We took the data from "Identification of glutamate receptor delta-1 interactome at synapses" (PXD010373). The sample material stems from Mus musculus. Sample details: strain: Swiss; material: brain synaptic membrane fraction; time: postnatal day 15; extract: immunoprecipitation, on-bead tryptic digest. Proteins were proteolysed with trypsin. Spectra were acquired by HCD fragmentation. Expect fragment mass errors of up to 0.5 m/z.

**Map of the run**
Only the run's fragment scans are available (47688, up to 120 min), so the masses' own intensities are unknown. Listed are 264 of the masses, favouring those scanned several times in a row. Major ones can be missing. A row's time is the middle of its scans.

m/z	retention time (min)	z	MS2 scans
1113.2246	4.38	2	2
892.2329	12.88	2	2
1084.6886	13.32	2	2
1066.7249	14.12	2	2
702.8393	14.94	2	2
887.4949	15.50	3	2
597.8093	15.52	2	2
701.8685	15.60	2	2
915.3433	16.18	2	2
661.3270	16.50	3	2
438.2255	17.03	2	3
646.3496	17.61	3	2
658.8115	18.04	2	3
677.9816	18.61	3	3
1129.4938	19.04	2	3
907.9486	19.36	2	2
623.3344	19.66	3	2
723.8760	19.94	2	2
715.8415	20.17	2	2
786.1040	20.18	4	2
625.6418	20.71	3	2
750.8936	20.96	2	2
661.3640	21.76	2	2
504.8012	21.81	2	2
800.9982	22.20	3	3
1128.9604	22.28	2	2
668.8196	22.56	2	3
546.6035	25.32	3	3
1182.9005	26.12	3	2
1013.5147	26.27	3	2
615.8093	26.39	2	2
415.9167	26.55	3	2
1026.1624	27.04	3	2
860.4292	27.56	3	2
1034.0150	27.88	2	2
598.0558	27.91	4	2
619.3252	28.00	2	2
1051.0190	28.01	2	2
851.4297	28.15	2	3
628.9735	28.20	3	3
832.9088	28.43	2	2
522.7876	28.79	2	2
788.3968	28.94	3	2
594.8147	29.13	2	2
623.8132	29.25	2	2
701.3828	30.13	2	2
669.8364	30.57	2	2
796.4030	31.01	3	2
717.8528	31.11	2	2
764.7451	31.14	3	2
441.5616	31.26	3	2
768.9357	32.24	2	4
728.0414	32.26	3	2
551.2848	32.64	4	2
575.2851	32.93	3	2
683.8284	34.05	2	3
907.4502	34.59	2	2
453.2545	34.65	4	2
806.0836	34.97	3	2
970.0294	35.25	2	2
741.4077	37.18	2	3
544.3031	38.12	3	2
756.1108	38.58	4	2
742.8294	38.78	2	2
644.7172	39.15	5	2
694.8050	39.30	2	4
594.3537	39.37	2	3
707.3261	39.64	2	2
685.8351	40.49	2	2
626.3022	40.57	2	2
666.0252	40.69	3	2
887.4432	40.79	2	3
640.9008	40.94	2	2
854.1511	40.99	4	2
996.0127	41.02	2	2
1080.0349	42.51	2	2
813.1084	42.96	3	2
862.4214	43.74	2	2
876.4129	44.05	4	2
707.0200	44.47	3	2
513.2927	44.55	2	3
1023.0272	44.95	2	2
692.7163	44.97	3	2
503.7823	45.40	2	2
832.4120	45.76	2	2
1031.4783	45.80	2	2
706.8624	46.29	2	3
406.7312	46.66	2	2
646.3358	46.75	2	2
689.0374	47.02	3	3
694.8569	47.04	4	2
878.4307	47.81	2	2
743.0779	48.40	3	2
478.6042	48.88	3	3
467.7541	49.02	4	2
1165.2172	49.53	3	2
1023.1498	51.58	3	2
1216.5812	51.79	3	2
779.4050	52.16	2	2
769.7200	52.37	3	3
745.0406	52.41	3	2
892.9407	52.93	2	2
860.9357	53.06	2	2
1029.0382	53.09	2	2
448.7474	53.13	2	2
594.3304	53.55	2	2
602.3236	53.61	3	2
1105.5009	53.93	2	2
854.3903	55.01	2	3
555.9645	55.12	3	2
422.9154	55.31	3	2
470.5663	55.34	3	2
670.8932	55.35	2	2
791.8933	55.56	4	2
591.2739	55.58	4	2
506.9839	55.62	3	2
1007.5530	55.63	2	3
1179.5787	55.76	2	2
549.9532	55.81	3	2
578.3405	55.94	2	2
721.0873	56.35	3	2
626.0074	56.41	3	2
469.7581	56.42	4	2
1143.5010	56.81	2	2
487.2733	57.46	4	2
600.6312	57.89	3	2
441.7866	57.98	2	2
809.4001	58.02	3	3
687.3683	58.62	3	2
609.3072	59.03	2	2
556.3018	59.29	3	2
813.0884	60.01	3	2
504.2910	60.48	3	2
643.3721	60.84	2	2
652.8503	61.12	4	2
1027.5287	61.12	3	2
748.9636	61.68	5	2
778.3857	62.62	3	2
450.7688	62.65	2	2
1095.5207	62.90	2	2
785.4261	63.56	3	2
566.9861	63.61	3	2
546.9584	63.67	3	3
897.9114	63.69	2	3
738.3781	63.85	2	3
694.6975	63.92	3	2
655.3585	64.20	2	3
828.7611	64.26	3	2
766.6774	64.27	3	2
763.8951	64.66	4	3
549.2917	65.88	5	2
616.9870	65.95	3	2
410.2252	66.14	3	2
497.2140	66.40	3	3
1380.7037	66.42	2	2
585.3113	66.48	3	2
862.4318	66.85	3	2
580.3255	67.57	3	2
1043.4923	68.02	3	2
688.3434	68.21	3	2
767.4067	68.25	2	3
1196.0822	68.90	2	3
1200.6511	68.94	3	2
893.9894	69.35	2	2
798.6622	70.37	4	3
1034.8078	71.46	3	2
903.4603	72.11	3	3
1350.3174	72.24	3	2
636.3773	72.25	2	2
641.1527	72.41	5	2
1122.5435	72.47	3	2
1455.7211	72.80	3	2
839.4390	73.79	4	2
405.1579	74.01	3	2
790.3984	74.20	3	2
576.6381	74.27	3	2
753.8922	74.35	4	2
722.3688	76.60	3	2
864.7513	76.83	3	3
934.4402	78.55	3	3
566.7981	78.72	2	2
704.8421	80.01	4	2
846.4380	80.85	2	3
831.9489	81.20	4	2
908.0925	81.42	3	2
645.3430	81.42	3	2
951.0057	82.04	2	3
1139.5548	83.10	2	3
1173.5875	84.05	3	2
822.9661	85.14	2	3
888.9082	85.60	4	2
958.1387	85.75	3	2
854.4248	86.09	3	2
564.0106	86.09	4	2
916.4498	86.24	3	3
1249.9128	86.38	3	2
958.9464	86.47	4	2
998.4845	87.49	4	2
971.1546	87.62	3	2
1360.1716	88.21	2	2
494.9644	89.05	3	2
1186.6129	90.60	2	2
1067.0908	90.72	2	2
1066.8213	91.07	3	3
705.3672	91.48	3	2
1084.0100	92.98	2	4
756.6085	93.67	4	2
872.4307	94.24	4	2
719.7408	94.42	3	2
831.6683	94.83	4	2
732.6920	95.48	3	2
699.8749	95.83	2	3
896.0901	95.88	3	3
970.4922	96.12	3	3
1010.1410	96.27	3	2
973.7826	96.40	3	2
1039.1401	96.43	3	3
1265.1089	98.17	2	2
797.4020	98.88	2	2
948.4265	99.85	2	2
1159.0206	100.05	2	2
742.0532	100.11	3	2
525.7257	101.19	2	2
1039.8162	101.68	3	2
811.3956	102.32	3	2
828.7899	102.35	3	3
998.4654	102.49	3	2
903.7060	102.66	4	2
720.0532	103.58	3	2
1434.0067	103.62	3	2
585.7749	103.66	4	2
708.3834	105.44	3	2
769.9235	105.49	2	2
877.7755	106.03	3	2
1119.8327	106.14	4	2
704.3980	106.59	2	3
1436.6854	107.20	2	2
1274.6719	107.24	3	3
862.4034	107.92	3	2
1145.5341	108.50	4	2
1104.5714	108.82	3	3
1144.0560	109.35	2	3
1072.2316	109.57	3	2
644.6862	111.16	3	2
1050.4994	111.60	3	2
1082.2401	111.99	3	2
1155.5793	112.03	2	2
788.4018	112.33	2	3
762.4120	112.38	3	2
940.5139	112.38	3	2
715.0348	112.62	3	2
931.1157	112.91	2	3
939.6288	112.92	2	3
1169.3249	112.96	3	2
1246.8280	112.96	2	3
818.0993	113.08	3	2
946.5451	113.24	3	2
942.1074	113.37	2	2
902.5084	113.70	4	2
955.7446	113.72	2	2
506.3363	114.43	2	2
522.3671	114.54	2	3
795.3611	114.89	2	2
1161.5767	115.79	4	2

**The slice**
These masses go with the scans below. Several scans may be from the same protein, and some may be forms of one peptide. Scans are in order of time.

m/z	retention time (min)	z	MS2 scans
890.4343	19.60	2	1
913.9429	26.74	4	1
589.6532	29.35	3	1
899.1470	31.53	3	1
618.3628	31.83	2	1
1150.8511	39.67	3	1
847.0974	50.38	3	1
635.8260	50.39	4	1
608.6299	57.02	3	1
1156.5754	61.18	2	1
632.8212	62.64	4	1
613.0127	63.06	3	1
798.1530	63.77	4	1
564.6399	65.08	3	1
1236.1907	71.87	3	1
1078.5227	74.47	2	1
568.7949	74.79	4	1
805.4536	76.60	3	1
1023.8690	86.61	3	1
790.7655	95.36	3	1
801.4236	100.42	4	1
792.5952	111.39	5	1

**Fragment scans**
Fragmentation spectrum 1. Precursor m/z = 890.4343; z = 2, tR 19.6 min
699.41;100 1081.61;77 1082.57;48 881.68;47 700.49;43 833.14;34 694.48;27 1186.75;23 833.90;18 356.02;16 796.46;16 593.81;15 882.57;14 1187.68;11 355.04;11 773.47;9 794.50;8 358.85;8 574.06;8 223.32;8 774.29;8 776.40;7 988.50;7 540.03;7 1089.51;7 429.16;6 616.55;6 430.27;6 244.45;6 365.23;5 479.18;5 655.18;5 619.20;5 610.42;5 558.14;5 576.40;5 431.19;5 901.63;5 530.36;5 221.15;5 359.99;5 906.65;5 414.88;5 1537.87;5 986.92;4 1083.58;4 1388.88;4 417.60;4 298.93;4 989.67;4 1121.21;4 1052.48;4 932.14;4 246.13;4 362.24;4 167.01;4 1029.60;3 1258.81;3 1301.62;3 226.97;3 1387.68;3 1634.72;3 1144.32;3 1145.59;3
Fragment matches: b3 at 246.13 | a4 at 365.23 | b6-H2O at 576.40 | y11^2+ at 593.81 | y13^2+ at 694.48 | y7 at 773.47 | y15^2+ at 796.46 | precursor-H2O^2+ at 881.68 | y8 at 901.63 | y9 at 988.50 | y9 isotope at 989.67 | y10 at 1089.51 | y11 at 1186.75 | y11 isotope at 1187.68 | y13 at 1387.68
Putative peptide: STGFSNPTSQSASQRPK (0.99)

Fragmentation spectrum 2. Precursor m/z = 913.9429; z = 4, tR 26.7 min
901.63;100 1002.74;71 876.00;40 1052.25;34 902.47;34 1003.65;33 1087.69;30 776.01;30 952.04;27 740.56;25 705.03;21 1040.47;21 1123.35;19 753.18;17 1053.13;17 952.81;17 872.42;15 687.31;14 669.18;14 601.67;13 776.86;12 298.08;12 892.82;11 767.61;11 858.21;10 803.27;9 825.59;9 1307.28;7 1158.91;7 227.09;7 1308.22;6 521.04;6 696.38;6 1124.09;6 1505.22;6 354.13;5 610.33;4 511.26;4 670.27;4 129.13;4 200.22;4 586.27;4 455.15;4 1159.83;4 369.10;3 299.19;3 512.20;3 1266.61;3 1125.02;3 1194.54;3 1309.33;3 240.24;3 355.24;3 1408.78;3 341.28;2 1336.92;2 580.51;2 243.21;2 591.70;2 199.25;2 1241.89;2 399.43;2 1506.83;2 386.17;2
Fragment matches: y1-H2O at 129.13 | b2 at 200.22 | b9^2+ at 521.04 | b5 at 586.27 | y17^3+ at 601.67 | b6 at 687.31 | b13^2+ at 705.03 | b14^2+ at 740.56 | y14^2+ at 753.18 | b15^2+ at 776.01 | y7-H2O or y15^2+ at 803.27 | b16^2+ at 825.59 | b17^2+ at 876.00 | y17-H2O^2+ or y17-NH3^2+ at 892.82 | y17^2+ at 901.63 | y18^2+ at 952.04 | y19^2+ at 1002.74 | b9 at 1040.47 | y20^2+ at 1052.25 | y21^2+ at 1087.69 | y22^2+ or b22^2+ at 1123.35 | b11 at 1266.61 | y26^2+ at 1307.28 | b13 at 1408.78
Putative peptide: KAQEETPQQPEAAAAVTTPVTPAGHSHPETNSNEK (0.99)

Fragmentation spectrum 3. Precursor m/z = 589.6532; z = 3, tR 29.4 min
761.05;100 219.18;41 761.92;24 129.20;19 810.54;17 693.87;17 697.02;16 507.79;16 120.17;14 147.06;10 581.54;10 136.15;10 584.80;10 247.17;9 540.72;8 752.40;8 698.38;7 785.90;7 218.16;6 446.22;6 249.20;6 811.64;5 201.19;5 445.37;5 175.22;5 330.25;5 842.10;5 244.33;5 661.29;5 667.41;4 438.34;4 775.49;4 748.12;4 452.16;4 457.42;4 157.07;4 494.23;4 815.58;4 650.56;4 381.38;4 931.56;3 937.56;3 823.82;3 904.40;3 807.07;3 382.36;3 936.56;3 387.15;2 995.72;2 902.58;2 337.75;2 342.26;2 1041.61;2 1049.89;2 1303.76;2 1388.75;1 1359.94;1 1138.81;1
Fragment matches: imm F at 120.17 | y1-H2O at 129.20 | imm Y at 136.15 | y1 at 147.06 | y2-NH3 at 201.19 | y2 at 218.16 | a2 at 219.18 | b2 at 247.17 | y3 at 381.38 | y12^3+ at 507.79 | y13^3+ at 540.72 | b11^2+ at 693.87 | y11^2+ at 697.02 | y6 at 752.40 | y12^2+ at 761.05 | b12^2+ at 775.49 | y13^2+ at 810.54 | b7 at 902.58
Putative peptide: FVKERIEIEQNYAK (0.99)

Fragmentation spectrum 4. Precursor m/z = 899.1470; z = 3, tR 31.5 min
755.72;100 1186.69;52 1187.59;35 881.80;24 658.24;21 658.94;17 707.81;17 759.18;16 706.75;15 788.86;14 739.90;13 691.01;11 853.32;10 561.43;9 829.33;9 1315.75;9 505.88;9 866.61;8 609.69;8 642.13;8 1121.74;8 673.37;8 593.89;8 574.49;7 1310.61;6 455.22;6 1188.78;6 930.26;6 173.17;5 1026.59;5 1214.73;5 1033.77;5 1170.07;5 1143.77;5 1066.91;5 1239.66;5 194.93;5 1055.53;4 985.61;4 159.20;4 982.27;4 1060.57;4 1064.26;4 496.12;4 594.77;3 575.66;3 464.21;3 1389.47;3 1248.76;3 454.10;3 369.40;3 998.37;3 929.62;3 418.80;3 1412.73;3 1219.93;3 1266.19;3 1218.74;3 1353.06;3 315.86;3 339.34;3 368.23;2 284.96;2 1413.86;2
Fragment matches: a2 at 173.17 | y10^2+ at 561.43 | b11^2+ at 593.89 | y11^2+ at 609.69 | y12^2+ at 658.24 | b13^2+ at 691.01 | y13^2+ at 706.75 | y14^2+ at 755.72 | y10 at 1121.74 | b11 at 1186.69 | b11 isotope at 1187.59 | y11 at 1218.74 | y12 at 1315.75 | y13 at 1412.73 | y13 isotope at 1413.86
Putative peptide: AEEQGAPRPLHPPPPPPVQPPPHPR (0.90)

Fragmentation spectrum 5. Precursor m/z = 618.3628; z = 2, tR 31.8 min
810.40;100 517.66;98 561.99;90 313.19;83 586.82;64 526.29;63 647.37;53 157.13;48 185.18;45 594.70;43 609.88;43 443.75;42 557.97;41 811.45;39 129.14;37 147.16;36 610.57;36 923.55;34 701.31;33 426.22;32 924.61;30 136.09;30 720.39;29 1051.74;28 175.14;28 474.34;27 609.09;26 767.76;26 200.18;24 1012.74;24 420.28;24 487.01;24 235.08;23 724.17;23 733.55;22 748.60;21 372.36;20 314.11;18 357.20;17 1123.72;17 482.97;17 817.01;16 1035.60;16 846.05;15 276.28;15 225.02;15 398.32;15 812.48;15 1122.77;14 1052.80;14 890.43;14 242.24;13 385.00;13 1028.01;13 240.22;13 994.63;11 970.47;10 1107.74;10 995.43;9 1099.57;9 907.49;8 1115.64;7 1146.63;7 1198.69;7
Fragment matches: y1-H2O at 129.14 | imm Y at 136.09 | y1 at 147.16 | a2 at 157.13 | b2 at 185.18 | b3 at 313.19 | a4 at 398.32 | b4 at 426.22 | y8^2+ at 526.29 | y9^2+ at 561.99 | y5 at 647.37 | b6 at 720.39 | y6 at 810.40 | y6 isotope at 811.45 | y7 at 923.55 | y8 at 1051.74 | y8 isotope at 1052.80 | y9 at 1122.77
Putative peptide: IAQLYMIQKK (0.99)

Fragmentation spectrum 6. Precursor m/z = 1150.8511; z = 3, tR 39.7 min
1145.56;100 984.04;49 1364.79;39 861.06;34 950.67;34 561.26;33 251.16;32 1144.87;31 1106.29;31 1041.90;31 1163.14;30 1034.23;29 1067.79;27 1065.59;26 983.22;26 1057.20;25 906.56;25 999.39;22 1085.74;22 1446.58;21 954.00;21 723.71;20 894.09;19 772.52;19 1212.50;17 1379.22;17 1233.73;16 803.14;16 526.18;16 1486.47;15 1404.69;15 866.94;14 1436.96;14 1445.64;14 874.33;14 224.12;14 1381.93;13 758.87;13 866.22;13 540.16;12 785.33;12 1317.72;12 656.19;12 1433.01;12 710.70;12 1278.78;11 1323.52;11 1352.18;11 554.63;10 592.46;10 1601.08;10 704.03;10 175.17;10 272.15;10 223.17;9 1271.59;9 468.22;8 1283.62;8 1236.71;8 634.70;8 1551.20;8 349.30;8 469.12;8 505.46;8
Fragment matches: y1 at 175.17 | a2 at 223.17 | b2 at 251.16 | y5 at 561.26 | b15^2+ at 861.06 | y15^2+ at 866.22 | b17^2+ at 984.04 | b18^2+ at 1041.90 | y28^3+ at 1067.79 | precursor-H2O^3+ at 1144.87 | b20^2+ at 1163.14 | y24^2+ at 1364.79 | b24-H2O^2+ at 1379.22 | b25^2+ at 1445.64 | y26^2+ at 1486.47 | y28^2+ at 1601.08
Putative peptide: HLTQQDTRPAEQSLDMDDKDYSEADGLSER (0.90)

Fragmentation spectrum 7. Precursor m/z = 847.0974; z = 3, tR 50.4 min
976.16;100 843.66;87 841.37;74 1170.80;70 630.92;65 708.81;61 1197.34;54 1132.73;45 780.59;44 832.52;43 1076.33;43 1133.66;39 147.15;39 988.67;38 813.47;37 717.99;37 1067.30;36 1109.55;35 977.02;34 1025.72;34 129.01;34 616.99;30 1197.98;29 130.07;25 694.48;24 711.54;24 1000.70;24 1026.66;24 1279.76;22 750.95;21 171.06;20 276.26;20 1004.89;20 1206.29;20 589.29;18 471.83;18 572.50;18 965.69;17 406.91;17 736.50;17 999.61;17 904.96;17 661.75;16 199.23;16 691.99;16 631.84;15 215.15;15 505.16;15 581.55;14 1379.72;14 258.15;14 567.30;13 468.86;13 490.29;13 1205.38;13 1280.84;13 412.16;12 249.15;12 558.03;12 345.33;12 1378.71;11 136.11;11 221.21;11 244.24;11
Fragment matches: y1-H2O at 129.01 | imm Y at 136.11 | y1 at 147.15 | y2-H2O at 258.15 | y2 at 276.26 | b7^2+ at 406.91 | y4 at 490.29 | b10^2+ at 581.55 | y5 at 589.29 | b11^2+ at 630.92 | b19^3+ at 717.99 | b14^2+ at 780.59 | precursor-H2O^3+ at 841.37 | b17^2+ at 976.16 | b18^2+ at 1025.72 | b19-H2O^2+ at 1067.30 | b19^2+ at 1076.33 | b20^2+ at 1132.73 | b21^2+ at 1197.34 | y11 at 1279.76 | y11 isotope at 1280.84 | y12 at 1378.71
Putative peptide: ARRQNGEEGYVPTTYIDVTLEK (0.90)

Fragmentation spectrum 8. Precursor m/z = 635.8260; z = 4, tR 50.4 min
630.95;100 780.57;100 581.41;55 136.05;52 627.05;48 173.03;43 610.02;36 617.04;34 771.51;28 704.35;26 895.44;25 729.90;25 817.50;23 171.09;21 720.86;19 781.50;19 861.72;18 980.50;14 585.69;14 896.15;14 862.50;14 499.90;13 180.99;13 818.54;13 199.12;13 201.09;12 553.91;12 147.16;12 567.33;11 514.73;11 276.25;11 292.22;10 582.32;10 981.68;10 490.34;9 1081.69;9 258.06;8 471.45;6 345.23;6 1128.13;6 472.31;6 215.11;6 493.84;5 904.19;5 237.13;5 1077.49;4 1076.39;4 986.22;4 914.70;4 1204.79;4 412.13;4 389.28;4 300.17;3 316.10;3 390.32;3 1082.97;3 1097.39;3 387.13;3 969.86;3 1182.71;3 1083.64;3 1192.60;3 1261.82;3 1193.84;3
Fragment matches: imm Y at 136.05 | y1 at 147.16 | y2-H2O at 258.06 | y2 at 276.25 | y3 at 389.28 | b8^2+ at 471.45 | y4 at 490.34 | b9^2+ at 499.90 | b10^2+ at 581.41 | b11^2+ at 630.95 | y6 at 704.35 | b13-H2O^2+ at 720.86 | b13^2+ at 729.90 | b14^2+ at 780.57 | y7 at 817.50 | y7 isotope at 818.54 | b15^2+ at 861.72 | y8 at 980.50 | y8 isotope at 981.68 | y9 at 1081.69 | y10 at 1182.71
Putative peptide: ARRQNGEEGYVPTTYIDVTLEK at M+1 (0.99)

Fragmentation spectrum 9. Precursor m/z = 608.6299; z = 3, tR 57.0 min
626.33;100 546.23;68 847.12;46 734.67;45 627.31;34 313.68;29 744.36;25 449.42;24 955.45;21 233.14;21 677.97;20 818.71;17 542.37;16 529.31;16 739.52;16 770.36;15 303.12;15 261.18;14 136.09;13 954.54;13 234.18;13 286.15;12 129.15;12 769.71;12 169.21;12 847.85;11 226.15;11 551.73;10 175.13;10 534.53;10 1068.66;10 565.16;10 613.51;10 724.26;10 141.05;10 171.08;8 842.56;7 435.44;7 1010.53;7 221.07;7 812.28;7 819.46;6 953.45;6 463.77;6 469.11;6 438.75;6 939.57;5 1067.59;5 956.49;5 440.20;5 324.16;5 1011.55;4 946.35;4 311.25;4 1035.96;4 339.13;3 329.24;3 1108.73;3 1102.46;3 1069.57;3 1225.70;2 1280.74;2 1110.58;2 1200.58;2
Fragment matches: b2-H2O at 171.08 | y1 at 175.13 | b3 at 286.15 | y2 at 303.12 | y5^2+ at 313.68 | a4 at 329.24 | b4-H2O at 339.13 | y7^2+ at 438.75 | y4 at 529.31 | b10-H2O^2+ at 534.53 | y14^3+ at 546.23 | y15^3+ at 565.16 | y10^2+ at 613.51 | y5 at 626.33 | y5 isotope at 627.31 | y11^2+ at 677.97 | y12^2+ at 734.67 | y6 at 739.52 | y13^2+ at 770.36 | y14^2+ at 818.71 | y15^2+ at 847.12 | y9 at 1110.58 | y10 at 1225.70
Putative peptide: MGPALEDFSHLPPEQR (0.99)

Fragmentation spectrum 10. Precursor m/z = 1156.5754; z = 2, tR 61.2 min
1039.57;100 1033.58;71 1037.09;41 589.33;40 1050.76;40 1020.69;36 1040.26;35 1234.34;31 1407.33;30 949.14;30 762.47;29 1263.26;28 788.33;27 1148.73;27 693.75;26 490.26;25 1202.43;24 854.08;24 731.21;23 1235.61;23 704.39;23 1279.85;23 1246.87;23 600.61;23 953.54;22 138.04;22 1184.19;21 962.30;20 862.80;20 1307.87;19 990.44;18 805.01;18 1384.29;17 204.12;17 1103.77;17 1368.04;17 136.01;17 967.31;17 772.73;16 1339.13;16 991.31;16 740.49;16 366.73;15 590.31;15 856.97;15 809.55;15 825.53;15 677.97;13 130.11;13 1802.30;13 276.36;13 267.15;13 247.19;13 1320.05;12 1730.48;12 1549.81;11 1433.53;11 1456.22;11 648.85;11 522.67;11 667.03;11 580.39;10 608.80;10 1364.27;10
Against scan 7, the neutral mass is about 227.13 Da lighter. The peaks in common include that scan's y4 and y5. Shifted by that mass, divided by the ion's charge: scan 7's b14^2+ to 667.03 (b12^2+ here).
Fragment matches: y1-NH3 at 130.11 | imm Y at 136.01 | b2-H2O at 267.15 | y4 at 490.26 | y5 at 589.33 | y5 isotope at 590.31 | b12^2+ at 667.03 | y6 at 704.39 | b14^2+ at 805.01 | b9 at 1033.58
Putative peptide: RQNGEEGYVPTTYIDVTLEK (0.90)

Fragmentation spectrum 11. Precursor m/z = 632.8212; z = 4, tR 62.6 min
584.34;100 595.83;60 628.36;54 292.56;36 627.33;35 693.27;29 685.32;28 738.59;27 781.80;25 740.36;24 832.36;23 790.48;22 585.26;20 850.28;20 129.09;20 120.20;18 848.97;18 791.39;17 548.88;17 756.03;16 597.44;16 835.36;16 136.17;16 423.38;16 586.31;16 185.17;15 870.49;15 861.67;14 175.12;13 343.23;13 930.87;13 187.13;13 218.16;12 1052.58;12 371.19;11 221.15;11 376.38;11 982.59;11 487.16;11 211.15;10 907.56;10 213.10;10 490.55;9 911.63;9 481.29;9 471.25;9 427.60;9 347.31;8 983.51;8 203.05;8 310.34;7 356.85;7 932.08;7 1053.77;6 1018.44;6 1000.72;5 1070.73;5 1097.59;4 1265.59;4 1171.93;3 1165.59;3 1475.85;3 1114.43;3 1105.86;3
Fragment matches: imm F at 120.20 | y1 at 175.12 | y5^2+ at 292.56 | y6^2+ at 343.23 | y4 at 487.16 | y5 at 584.34 | y5 isotope at 585.26 | b6 at 627.33 | precursor-H2O^4+ at 628.36 | y6 at 685.32 | b7 at 740.36 | b14^2+ at 756.03 | b15-H2O^2+ at 790.48 | y7 at 832.36 | b16^2+ at 848.97 | b9 at 982.59 | b9 isotope at 983.51 | y9 at 1018.44 | b10 at 1097.59 | b12-NH3 at 1265.59
Putative peptide: HDSSSILELDGKEVSVFTPSQPR (0.99)

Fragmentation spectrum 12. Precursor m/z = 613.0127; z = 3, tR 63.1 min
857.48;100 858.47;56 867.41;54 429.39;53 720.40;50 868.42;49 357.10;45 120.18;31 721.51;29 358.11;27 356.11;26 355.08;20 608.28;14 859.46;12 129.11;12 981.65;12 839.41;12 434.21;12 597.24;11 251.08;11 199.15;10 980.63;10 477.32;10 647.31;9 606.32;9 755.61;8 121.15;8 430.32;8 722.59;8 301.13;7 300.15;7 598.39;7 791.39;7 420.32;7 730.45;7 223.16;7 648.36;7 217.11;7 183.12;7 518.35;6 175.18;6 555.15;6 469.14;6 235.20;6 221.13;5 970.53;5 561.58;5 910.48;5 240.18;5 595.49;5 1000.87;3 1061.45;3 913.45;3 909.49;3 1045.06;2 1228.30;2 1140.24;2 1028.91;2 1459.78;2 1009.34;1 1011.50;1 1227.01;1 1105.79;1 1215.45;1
Fragment matches: imm F at 120.18 | y1-H2O at 129.11 | a2 at 223.16 | b2 at 251.08 | y7-H2O^2+ at 420.32 | y7^2+ at 429.39 | b7^2+ at 434.21 | b4 at 477.32 | y4 at 518.35 | b5 at 606.32 | y5 at 647.31 | b6 at 720.40 | b6 isotope at 721.51 | y7-H2O at 839.41 | y7 at 857.48 | y7 isotope at 858.47 | b7 at 867.41 | y8 at 970.53 | b8 at 980.63
Putative peptide: HLIIENFIPLEEKNK (0.99)

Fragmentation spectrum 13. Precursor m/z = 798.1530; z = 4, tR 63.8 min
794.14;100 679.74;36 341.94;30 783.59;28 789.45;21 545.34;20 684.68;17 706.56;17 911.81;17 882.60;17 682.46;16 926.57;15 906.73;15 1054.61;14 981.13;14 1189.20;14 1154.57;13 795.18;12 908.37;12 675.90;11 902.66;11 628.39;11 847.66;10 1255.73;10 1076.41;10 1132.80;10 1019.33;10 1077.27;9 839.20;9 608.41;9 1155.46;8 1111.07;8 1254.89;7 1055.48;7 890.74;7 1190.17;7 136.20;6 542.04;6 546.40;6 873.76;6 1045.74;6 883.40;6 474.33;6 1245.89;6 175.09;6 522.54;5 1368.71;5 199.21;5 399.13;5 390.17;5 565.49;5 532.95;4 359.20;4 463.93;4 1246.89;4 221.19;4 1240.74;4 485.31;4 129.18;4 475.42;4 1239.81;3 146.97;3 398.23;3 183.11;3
Fragment matches: a1 at 129.18 | imm Y at 136.20 | y1 at 175.09 | y6^2+ at 341.94 | b3 at 359.20 | y7^2+ at 398.23 | b8^2+ at 463.93 | y4 at 474.33 | y9^2+ at 485.31 | y10^2+ at 542.04 | y5 at 545.34 | y5 isotope at 546.40 | y15^3+ at 565.49 | y16^3+ at 608.41 | b11^2+ at 628.39 | y18^3+ at 679.74 | y6 at 682.46 | y14^2+ at 783.59 | precursor-H2O^4+ at 794.14 | y15^2+ at 847.66 | y8 at 882.60 | y8 isotope at 883.40 | y16-H2O^2+ at 902.66 | b8-H2O at 908.37 | y16^2+ at 911.81 | b8 at 926.57 | b17^2+ at 981.13 | b18-H2O^2+ at 1045.74 | b18^2+ at 1054.61 | y19^2+ at 1076.41 | b19^2+ at 1111.07 | y20^2+ at 1132.80 | b10 or b20^2+ at 1154.57 | b22^2+ at 1254.89 | b11 at 1255.73 | b12 at 1368.71
Putative peptide: RSDSSTYELDTIQQHQAFLSSLHASVLR (0.99)

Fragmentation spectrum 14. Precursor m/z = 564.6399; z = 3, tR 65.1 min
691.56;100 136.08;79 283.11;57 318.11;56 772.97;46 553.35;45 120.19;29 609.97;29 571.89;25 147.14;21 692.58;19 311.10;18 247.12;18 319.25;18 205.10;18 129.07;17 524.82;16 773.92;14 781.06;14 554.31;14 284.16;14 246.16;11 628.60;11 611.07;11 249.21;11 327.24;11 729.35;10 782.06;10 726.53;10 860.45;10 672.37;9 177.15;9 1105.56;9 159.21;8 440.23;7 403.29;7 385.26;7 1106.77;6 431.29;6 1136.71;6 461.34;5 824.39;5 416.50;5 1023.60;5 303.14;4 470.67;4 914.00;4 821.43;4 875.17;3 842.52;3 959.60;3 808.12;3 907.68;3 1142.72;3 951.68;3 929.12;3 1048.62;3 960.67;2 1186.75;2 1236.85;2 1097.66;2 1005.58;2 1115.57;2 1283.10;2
Fragment matches: imm F at 120.19 | y1-H2O at 129.07 | imm Y at 136.08 | y1 at 147.14 | y2 at 246.16 | a2 at 283.11 | b2 at 311.10 | y8^3+ at 318.11 | y12^3+ at 461.34 | y9^2+ at 524.82 | y10^2+ at 553.35 | y11^2+ at 609.97 | y12^2+ at 691.56 | y13^2+ at 772.97 | y8 at 951.68 | y9 at 1048.62 | y10 at 1105.56
Putative peptide: FYYLGPFKDTTIVK (0.99)

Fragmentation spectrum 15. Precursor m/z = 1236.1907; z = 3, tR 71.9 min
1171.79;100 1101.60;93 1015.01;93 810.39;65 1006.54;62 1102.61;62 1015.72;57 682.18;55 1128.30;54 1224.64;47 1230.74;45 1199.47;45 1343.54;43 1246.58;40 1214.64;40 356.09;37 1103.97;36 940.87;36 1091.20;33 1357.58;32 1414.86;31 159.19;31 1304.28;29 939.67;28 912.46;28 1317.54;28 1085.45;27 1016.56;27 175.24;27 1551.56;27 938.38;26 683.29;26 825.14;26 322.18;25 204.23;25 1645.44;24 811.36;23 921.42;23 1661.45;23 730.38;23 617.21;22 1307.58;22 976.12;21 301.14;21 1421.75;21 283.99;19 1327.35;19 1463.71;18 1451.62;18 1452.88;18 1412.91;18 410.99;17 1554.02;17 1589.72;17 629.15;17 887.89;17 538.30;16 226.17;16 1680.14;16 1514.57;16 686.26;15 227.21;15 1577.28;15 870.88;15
Fragment matches: imm W at 159.19 | y1 at 175.24 | y3^2+ at 226.17 | b2-NH3 at 283.99 | b2 at 301.14 | y2 at 322.18 | y4 at 538.30 | b5 at 617.21 | y6 at 682.18 | y6 isotope at 683.29 | b6 at 730.38 | y7 at 810.39 | y7 isotope at 811.36 | b15^2+ at 887.89 | y8-NH3 at 921.42 | y8 at 938.38 | y17^2+ at 1015.01 | y9 at 1101.60 | y9 isotope at 1102.61 | y19^2+ at 1128.30 | y20^2+ at 1171.79 | y10 at 1214.64 | b21^2+ at 1246.58 | y11 at 1343.54 | b12 at 1451.62
Putative peptide: WNSNDLMDKMESPEPEESQDEIYQQSGSEFR at M+1 (0.90)

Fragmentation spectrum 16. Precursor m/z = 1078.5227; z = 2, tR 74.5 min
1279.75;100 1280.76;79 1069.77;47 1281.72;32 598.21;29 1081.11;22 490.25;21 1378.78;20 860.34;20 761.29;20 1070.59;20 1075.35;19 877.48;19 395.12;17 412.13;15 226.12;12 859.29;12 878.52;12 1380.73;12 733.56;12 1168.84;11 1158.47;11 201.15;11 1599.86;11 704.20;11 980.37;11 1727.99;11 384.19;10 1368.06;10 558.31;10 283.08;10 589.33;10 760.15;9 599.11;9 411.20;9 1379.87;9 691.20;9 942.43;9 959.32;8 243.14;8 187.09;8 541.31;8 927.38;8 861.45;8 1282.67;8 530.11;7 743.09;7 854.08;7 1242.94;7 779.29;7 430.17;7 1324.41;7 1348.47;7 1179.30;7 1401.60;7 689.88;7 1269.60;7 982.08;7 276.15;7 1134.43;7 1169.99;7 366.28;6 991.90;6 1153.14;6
Relative to scan 10, the neutral mass is about 156.11 Da lighter. The peaks in common include that scan's y4, y5 and y6. Shifted by that mass: scan 10's b9 to 877.48 (b8 here).
Fragment matches: b2-NH3 at 226.12 | b2 at 243.14 | y2 at 276.15 | b3-NH3 at 283.08 | b4-H2O at 411.20 | b4-NH3 at 412.13 | y4 at 490.25 | a5 at 530.11 | b5 at 558.31 | y5 at 589.33 | b6-NH3 at 598.21 | b6-NH3 isotope at 599.11 | y12^2+ at 689.88 | y6 at 704.20 | b7-H2O at 760.15 | b7-NH3 at 761.29 | b8-H2O at 859.29 | b8-NH3 at 860.34 | b8-NH3 isotope at 861.45 | b8 at 877.48 | b8 isotope at 878.52 | y8 at 980.37 | precursor-H2O^2+ at 1069.77 | b10 at 1075.35 | b11-H2O at 1158.47 | y11 at 1279.75 | y11 isotope at 1280.76 | y12 at 1378.78 | y12 isotope at 1379.87 | y15 at 1727.99
Putative peptide: QNGEEGYVPTTYIDVTLEK (0.99)

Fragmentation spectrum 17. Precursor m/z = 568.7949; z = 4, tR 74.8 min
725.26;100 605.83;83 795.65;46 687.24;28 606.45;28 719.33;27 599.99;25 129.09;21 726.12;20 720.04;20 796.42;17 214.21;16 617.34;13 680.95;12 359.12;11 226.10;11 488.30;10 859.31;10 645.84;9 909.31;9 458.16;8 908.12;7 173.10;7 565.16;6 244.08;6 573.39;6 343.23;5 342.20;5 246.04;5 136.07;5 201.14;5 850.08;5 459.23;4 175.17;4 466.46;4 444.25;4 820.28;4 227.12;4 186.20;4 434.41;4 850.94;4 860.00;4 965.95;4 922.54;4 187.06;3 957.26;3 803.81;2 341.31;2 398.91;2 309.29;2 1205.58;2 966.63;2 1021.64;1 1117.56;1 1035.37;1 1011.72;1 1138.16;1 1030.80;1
Fragment matches: y1 at 175.17 | a2 at 186.20 | b2 at 214.21 | y2 at 246.04 | y5^2+ at 309.29 | y3-H2O at 341.31 | b3 at 343.23 | y3 at 359.12 | b4 at 458.16 | y4 at 488.30 | y15-H2O^3+ or y15-NH3^3+ at 599.99 | y15^3+ at 605.83 | y5 at 617.34 | y10^2+ at 645.84 | y17^3+ at 687.24 | y18-H2O^3+ or y18-NH3^3+ at 719.33 | y18^3+ at 725.26 | y13^2+ at 795.65 | y14^2+ at 859.31 | y15^2+ at 908.12
Putative peptide: VNEDPKDALLREFQEEIAR (0.99)

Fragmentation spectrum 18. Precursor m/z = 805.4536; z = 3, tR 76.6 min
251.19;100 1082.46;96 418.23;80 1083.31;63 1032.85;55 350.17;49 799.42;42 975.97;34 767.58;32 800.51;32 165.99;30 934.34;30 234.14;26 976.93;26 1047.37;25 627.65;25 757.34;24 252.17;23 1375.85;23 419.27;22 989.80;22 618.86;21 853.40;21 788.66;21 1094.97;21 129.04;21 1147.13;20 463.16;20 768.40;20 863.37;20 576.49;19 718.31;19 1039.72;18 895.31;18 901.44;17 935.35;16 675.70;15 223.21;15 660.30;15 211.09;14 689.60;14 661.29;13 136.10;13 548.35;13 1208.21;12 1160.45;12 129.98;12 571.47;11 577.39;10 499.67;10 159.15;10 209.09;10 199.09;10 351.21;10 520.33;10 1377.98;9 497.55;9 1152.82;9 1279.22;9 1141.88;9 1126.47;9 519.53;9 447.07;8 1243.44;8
Fragment matches: y1-H2O at 129.04 | y2 at 234.14 | b2 at 251.19 | b3 at 350.17 | b3 isotope at 351.21 | y4 at 418.23 | y4 isotope at 419.27 | b4 at 463.16 | b10^2+ or a5 at 548.35 | b5 at 576.49 | b12^2+ at 627.65 | y14^2+ or b20-H2O^3+ at 660.30 | b6 at 689.60 | y8 at 718.31 | y16^2+ at 757.34 | y23^3+ at 767.58 | b7 at 788.66 | precursor-H2O^3+ at 799.42 | y18^2+ at 863.37 | b8 at 901.44 | y10 at 934.34 | y10 isotope at 935.35 | y20^2+ at 975.97 | b20-H2O^2+ at 989.80 | y21^2+ at 1032.85 | y11 or b21^2+ at 1047.37 | y22^2+ at 1082.46 | b11 at 1152.82 | y12 at 1160.45 | y15 at 1375.85
Putative peptide: IHVLLLVLHGGTILDTGAGDPSSK at M+1 (0.99)

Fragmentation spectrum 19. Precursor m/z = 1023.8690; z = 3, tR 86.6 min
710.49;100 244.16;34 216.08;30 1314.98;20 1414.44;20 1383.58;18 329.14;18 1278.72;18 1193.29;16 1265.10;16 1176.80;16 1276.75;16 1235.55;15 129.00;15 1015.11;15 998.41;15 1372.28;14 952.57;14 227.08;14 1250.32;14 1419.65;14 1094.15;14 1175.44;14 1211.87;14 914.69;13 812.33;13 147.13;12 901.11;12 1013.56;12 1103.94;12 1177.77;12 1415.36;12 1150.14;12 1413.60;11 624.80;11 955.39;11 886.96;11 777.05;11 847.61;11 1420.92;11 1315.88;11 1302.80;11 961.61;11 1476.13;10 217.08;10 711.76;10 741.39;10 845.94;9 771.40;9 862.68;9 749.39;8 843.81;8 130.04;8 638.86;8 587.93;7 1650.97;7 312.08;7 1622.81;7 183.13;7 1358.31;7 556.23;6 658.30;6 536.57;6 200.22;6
Fragment matches: y1-H2O at 129.00 | y1 at 147.13 | b2 at 216.08 | y2-NH3 at 227.08 | y2 at 244.16 | b3-NH3 at 312.08 | b3 at 329.14 | b6 at 658.30 | y12^2+ at 710.49 | b7 at 771.40 | y20^2+ at 1150.14 | b21^2+ at 1176.80 | y23^2+ at 1314.98 | b25^2+ at 1413.60 | y12 at 1419.65 | b15 at 1650.97
Putative peptide: SQLITDIIDIVKDPVPPSEYKTEEDPK (0.90)

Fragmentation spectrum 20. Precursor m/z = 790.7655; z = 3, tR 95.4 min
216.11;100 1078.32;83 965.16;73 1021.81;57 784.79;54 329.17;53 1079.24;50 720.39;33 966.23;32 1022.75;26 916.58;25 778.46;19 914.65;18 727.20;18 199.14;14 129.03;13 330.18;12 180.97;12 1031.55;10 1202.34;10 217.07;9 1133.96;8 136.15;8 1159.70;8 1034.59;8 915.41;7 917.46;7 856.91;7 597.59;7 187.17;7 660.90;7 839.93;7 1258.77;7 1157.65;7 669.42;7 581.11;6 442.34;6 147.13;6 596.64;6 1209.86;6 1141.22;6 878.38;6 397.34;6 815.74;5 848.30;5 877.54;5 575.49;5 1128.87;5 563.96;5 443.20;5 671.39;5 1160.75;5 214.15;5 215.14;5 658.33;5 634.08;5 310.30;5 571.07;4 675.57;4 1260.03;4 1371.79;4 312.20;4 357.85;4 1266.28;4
Relative to scan 19, the neutral mass is about 699.31 Da lighter. Shared peaks include that scan's b2, b3, b6 and y1. Shifted by that mass, divided by the ion's charge: that scan's y12 to 720.39 (y6 here), y23^2+ to 965.16 (y17^2+ here).
Fragment matches: imm Y at 136.15 | y1 at 147.13 | b2-NH3 at 199.14 | b2 at 216.11 | y2 at 310.30 | b3 at 329.17 | b4 at 442.34 | b6 at 658.33 | y6 at 720.39 | precursor-H2O^3+ at 784.79 | y15^2+ at 856.91 | y16^2+ at 914.65 | y8 at 916.58 | y8 isotope at 917.46 | y17^2+ at 965.16 | y18^2+ at 1021.81 | y9 at 1031.55 | y19^2+ at 1078.32 | y10 at 1159.70 | y10 isotope at 1160.75 | y11 at 1258.77 | y12 at 1371.79
Putative peptide: SQLITDIIDIVKDPVPPSEYK (0.99)

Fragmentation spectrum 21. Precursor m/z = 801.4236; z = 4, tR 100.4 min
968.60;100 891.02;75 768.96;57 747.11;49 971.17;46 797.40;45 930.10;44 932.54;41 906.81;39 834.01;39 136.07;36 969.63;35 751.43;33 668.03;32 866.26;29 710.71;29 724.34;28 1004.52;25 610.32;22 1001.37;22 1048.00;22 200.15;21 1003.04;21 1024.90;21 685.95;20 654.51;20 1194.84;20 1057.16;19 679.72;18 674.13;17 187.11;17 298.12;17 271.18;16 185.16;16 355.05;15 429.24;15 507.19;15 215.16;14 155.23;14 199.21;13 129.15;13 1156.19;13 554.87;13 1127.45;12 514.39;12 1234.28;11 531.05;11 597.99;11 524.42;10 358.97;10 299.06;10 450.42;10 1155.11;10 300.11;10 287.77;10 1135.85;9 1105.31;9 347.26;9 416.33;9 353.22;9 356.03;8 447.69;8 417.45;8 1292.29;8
Fragment matches: b2 or y1-H2O at 129.15 | imm Y at 136.07 | b3 at 200.15 | a4 at 271.18 | y7^2+ at 416.33 | y10^2+ at 597.99 | b11^2+ at 610.32 | y11^2+ at 654.51 | b12^2+ at 668.03 | b13^2+ or b19^3+ at 724.34 | b16^2+ at 891.02 | y23^3+ at 930.10 | y8 at 932.54 | y24^3+ at 968.60 | y25^3+ at 1001.37 | b18^2+ at 1004.52 | y10 at 1194.84 | b23^2+ at 1292.29
Putative peptide: AGAVDVVRHWQDLGYLIIYVTGRPDMQK at M+2 (0.99)

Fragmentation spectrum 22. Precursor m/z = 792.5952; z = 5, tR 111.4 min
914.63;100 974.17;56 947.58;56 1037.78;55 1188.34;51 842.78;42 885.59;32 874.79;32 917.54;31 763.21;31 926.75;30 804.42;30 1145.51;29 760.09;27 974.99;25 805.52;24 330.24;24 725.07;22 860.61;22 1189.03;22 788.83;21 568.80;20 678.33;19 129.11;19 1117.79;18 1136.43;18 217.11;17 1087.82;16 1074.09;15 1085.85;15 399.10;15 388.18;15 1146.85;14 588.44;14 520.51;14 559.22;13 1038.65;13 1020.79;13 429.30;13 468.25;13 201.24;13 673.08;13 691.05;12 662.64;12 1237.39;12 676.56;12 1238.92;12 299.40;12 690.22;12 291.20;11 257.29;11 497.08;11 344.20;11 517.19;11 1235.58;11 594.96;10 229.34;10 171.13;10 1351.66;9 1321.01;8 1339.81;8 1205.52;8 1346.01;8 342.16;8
Fragment matches: b2 at 129.11 | a3 at 229.34 | b3 at 257.29 | y3 at 291.20 | b4 at 344.20 | y6 at 690.22 | precursor-H2O^5+ at 788.83 | y7 at 804.42 | y8 at 917.54 | b26^3+ at 947.58 | y18^2+ at 1037.78 | y10 at 1117.79 | y21^2+ at 1188.34 | y32^3+ at 1205.52 | y24^2+ at 1346.01 | b13-NH3 at 1351.66
Putative peptide: GAQSTPIQHSFLTDVSDVQEMERGLLSLLNDFHSGK at M+2 (0.75); else GAQSTPIQHSFLTDVSDVQ[+0.9840]EMERGLLSLLNDFHSGK at M+1 (0.10); else something else (0.15)
Either deamidation, or the instrument picked a heavier isotope.

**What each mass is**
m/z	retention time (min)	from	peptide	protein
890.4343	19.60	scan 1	STGFSNPTSQSASQRPK	Ccdc28a
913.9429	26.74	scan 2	KAQEETPQQPEAAAAVTTPVTPAGHSHPETNSNEK	Epb41l1
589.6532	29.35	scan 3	FVKERIEIEQNYAK	Fnbp1l
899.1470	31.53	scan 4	AEEQGAPRPLHPPPPPPVQPPPHPR	Acin1
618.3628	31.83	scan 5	IAQLYMIQKK	Pitpnm2
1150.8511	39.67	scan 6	HLTQQDTRPAEQSLDMDDKDYSEADGLSER	Epb41l1
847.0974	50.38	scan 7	ARRQNGEEGYVPTTYIDVTLEK	Fnbp1l
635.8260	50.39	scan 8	ARRQNGEEGYVPTTYIDVTLEK at M+1	Fnbp1l
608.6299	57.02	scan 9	MGPALEDFSHLPPEQR	Fnbp1l
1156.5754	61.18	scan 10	RQNGEEGYVPTTYIDVTLEK	Fnbp1l
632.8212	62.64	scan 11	HDSSSILELDGKEVSVFTPSQPR	Pitpnm2
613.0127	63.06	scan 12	HLIIENFIPLEEKNK	Kif3b
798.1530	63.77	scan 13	RSDSSTYELDTIQQHQAFLSSLHASVLR	Pitpnm2
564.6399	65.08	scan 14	FYYLGPFKDTTIVK	Cdh10
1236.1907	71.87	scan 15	WNSNDLMDKMESPEPEESQDEIYQQSGSEFR at M+1	Pitpnm2
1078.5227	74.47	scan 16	QNGEEGYVPTTYIDVTLEK	Fnbp1l
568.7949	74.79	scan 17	VNEDPKDALLREFQEEIAR	Kif3b
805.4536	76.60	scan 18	IHVLLLVLHGGTILDTGAGDPSSK at M+1	Pitpnm2
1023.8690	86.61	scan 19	SQLITDIIDIVKDPVPPSEYKTEEDPK	Pitpnm2
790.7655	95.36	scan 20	SQLITDIIDIVKDPVPPSEYK	Pitpnm2
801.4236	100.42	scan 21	AGAVDVVRHWQDLGYLIIYVTGRPDMQK at M+2	Pitpnm2
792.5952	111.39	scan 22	GAQSTPIQHSFLTDVSDVQEMERGLLSLLNDFHSGK at M+2 (uncertain)	Ccdc28a

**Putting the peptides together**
- Scans 1 and 22: 2 peptides of Coiled-coil domain containing 28A (Ccdc28a, Q3UFK1). These scans cover residues 34-50 and 68-103 of its 184 residues.
- Scans 2 and 6: 2 peptides of Band 4.1-like protein 1 (Epb41l1, Q9Z2H5). These scans cover residues 13-77 of its 879 residues.
- Scans 3, 7, 8, 9, 10 and 16: 5 peptides of Formin-binding protein 1-like (Fnbp1l, Q8K012). These scans cover residues 31-44, 388-403 and 579-600 of its 605 residues.
- Scans 5, 11, 13, 15, 18, 19, 20 and 21: 8 peptides of Membrane-associated phosphatidylinositol transfer protein 2 (Pitpnm2, Q6ZPQ6). These scans cover residues 19-28, 134-160, 363-393, 419-442, 651-678, 950-972 and 1117-1144 of its 1335 residues.
- Scans 12 and 17: 2 peptides of Kinesin-like protein KIF3B (Kif3b, Q61771). These scans cover residues 346-364 and 584-598 of its 747 residues.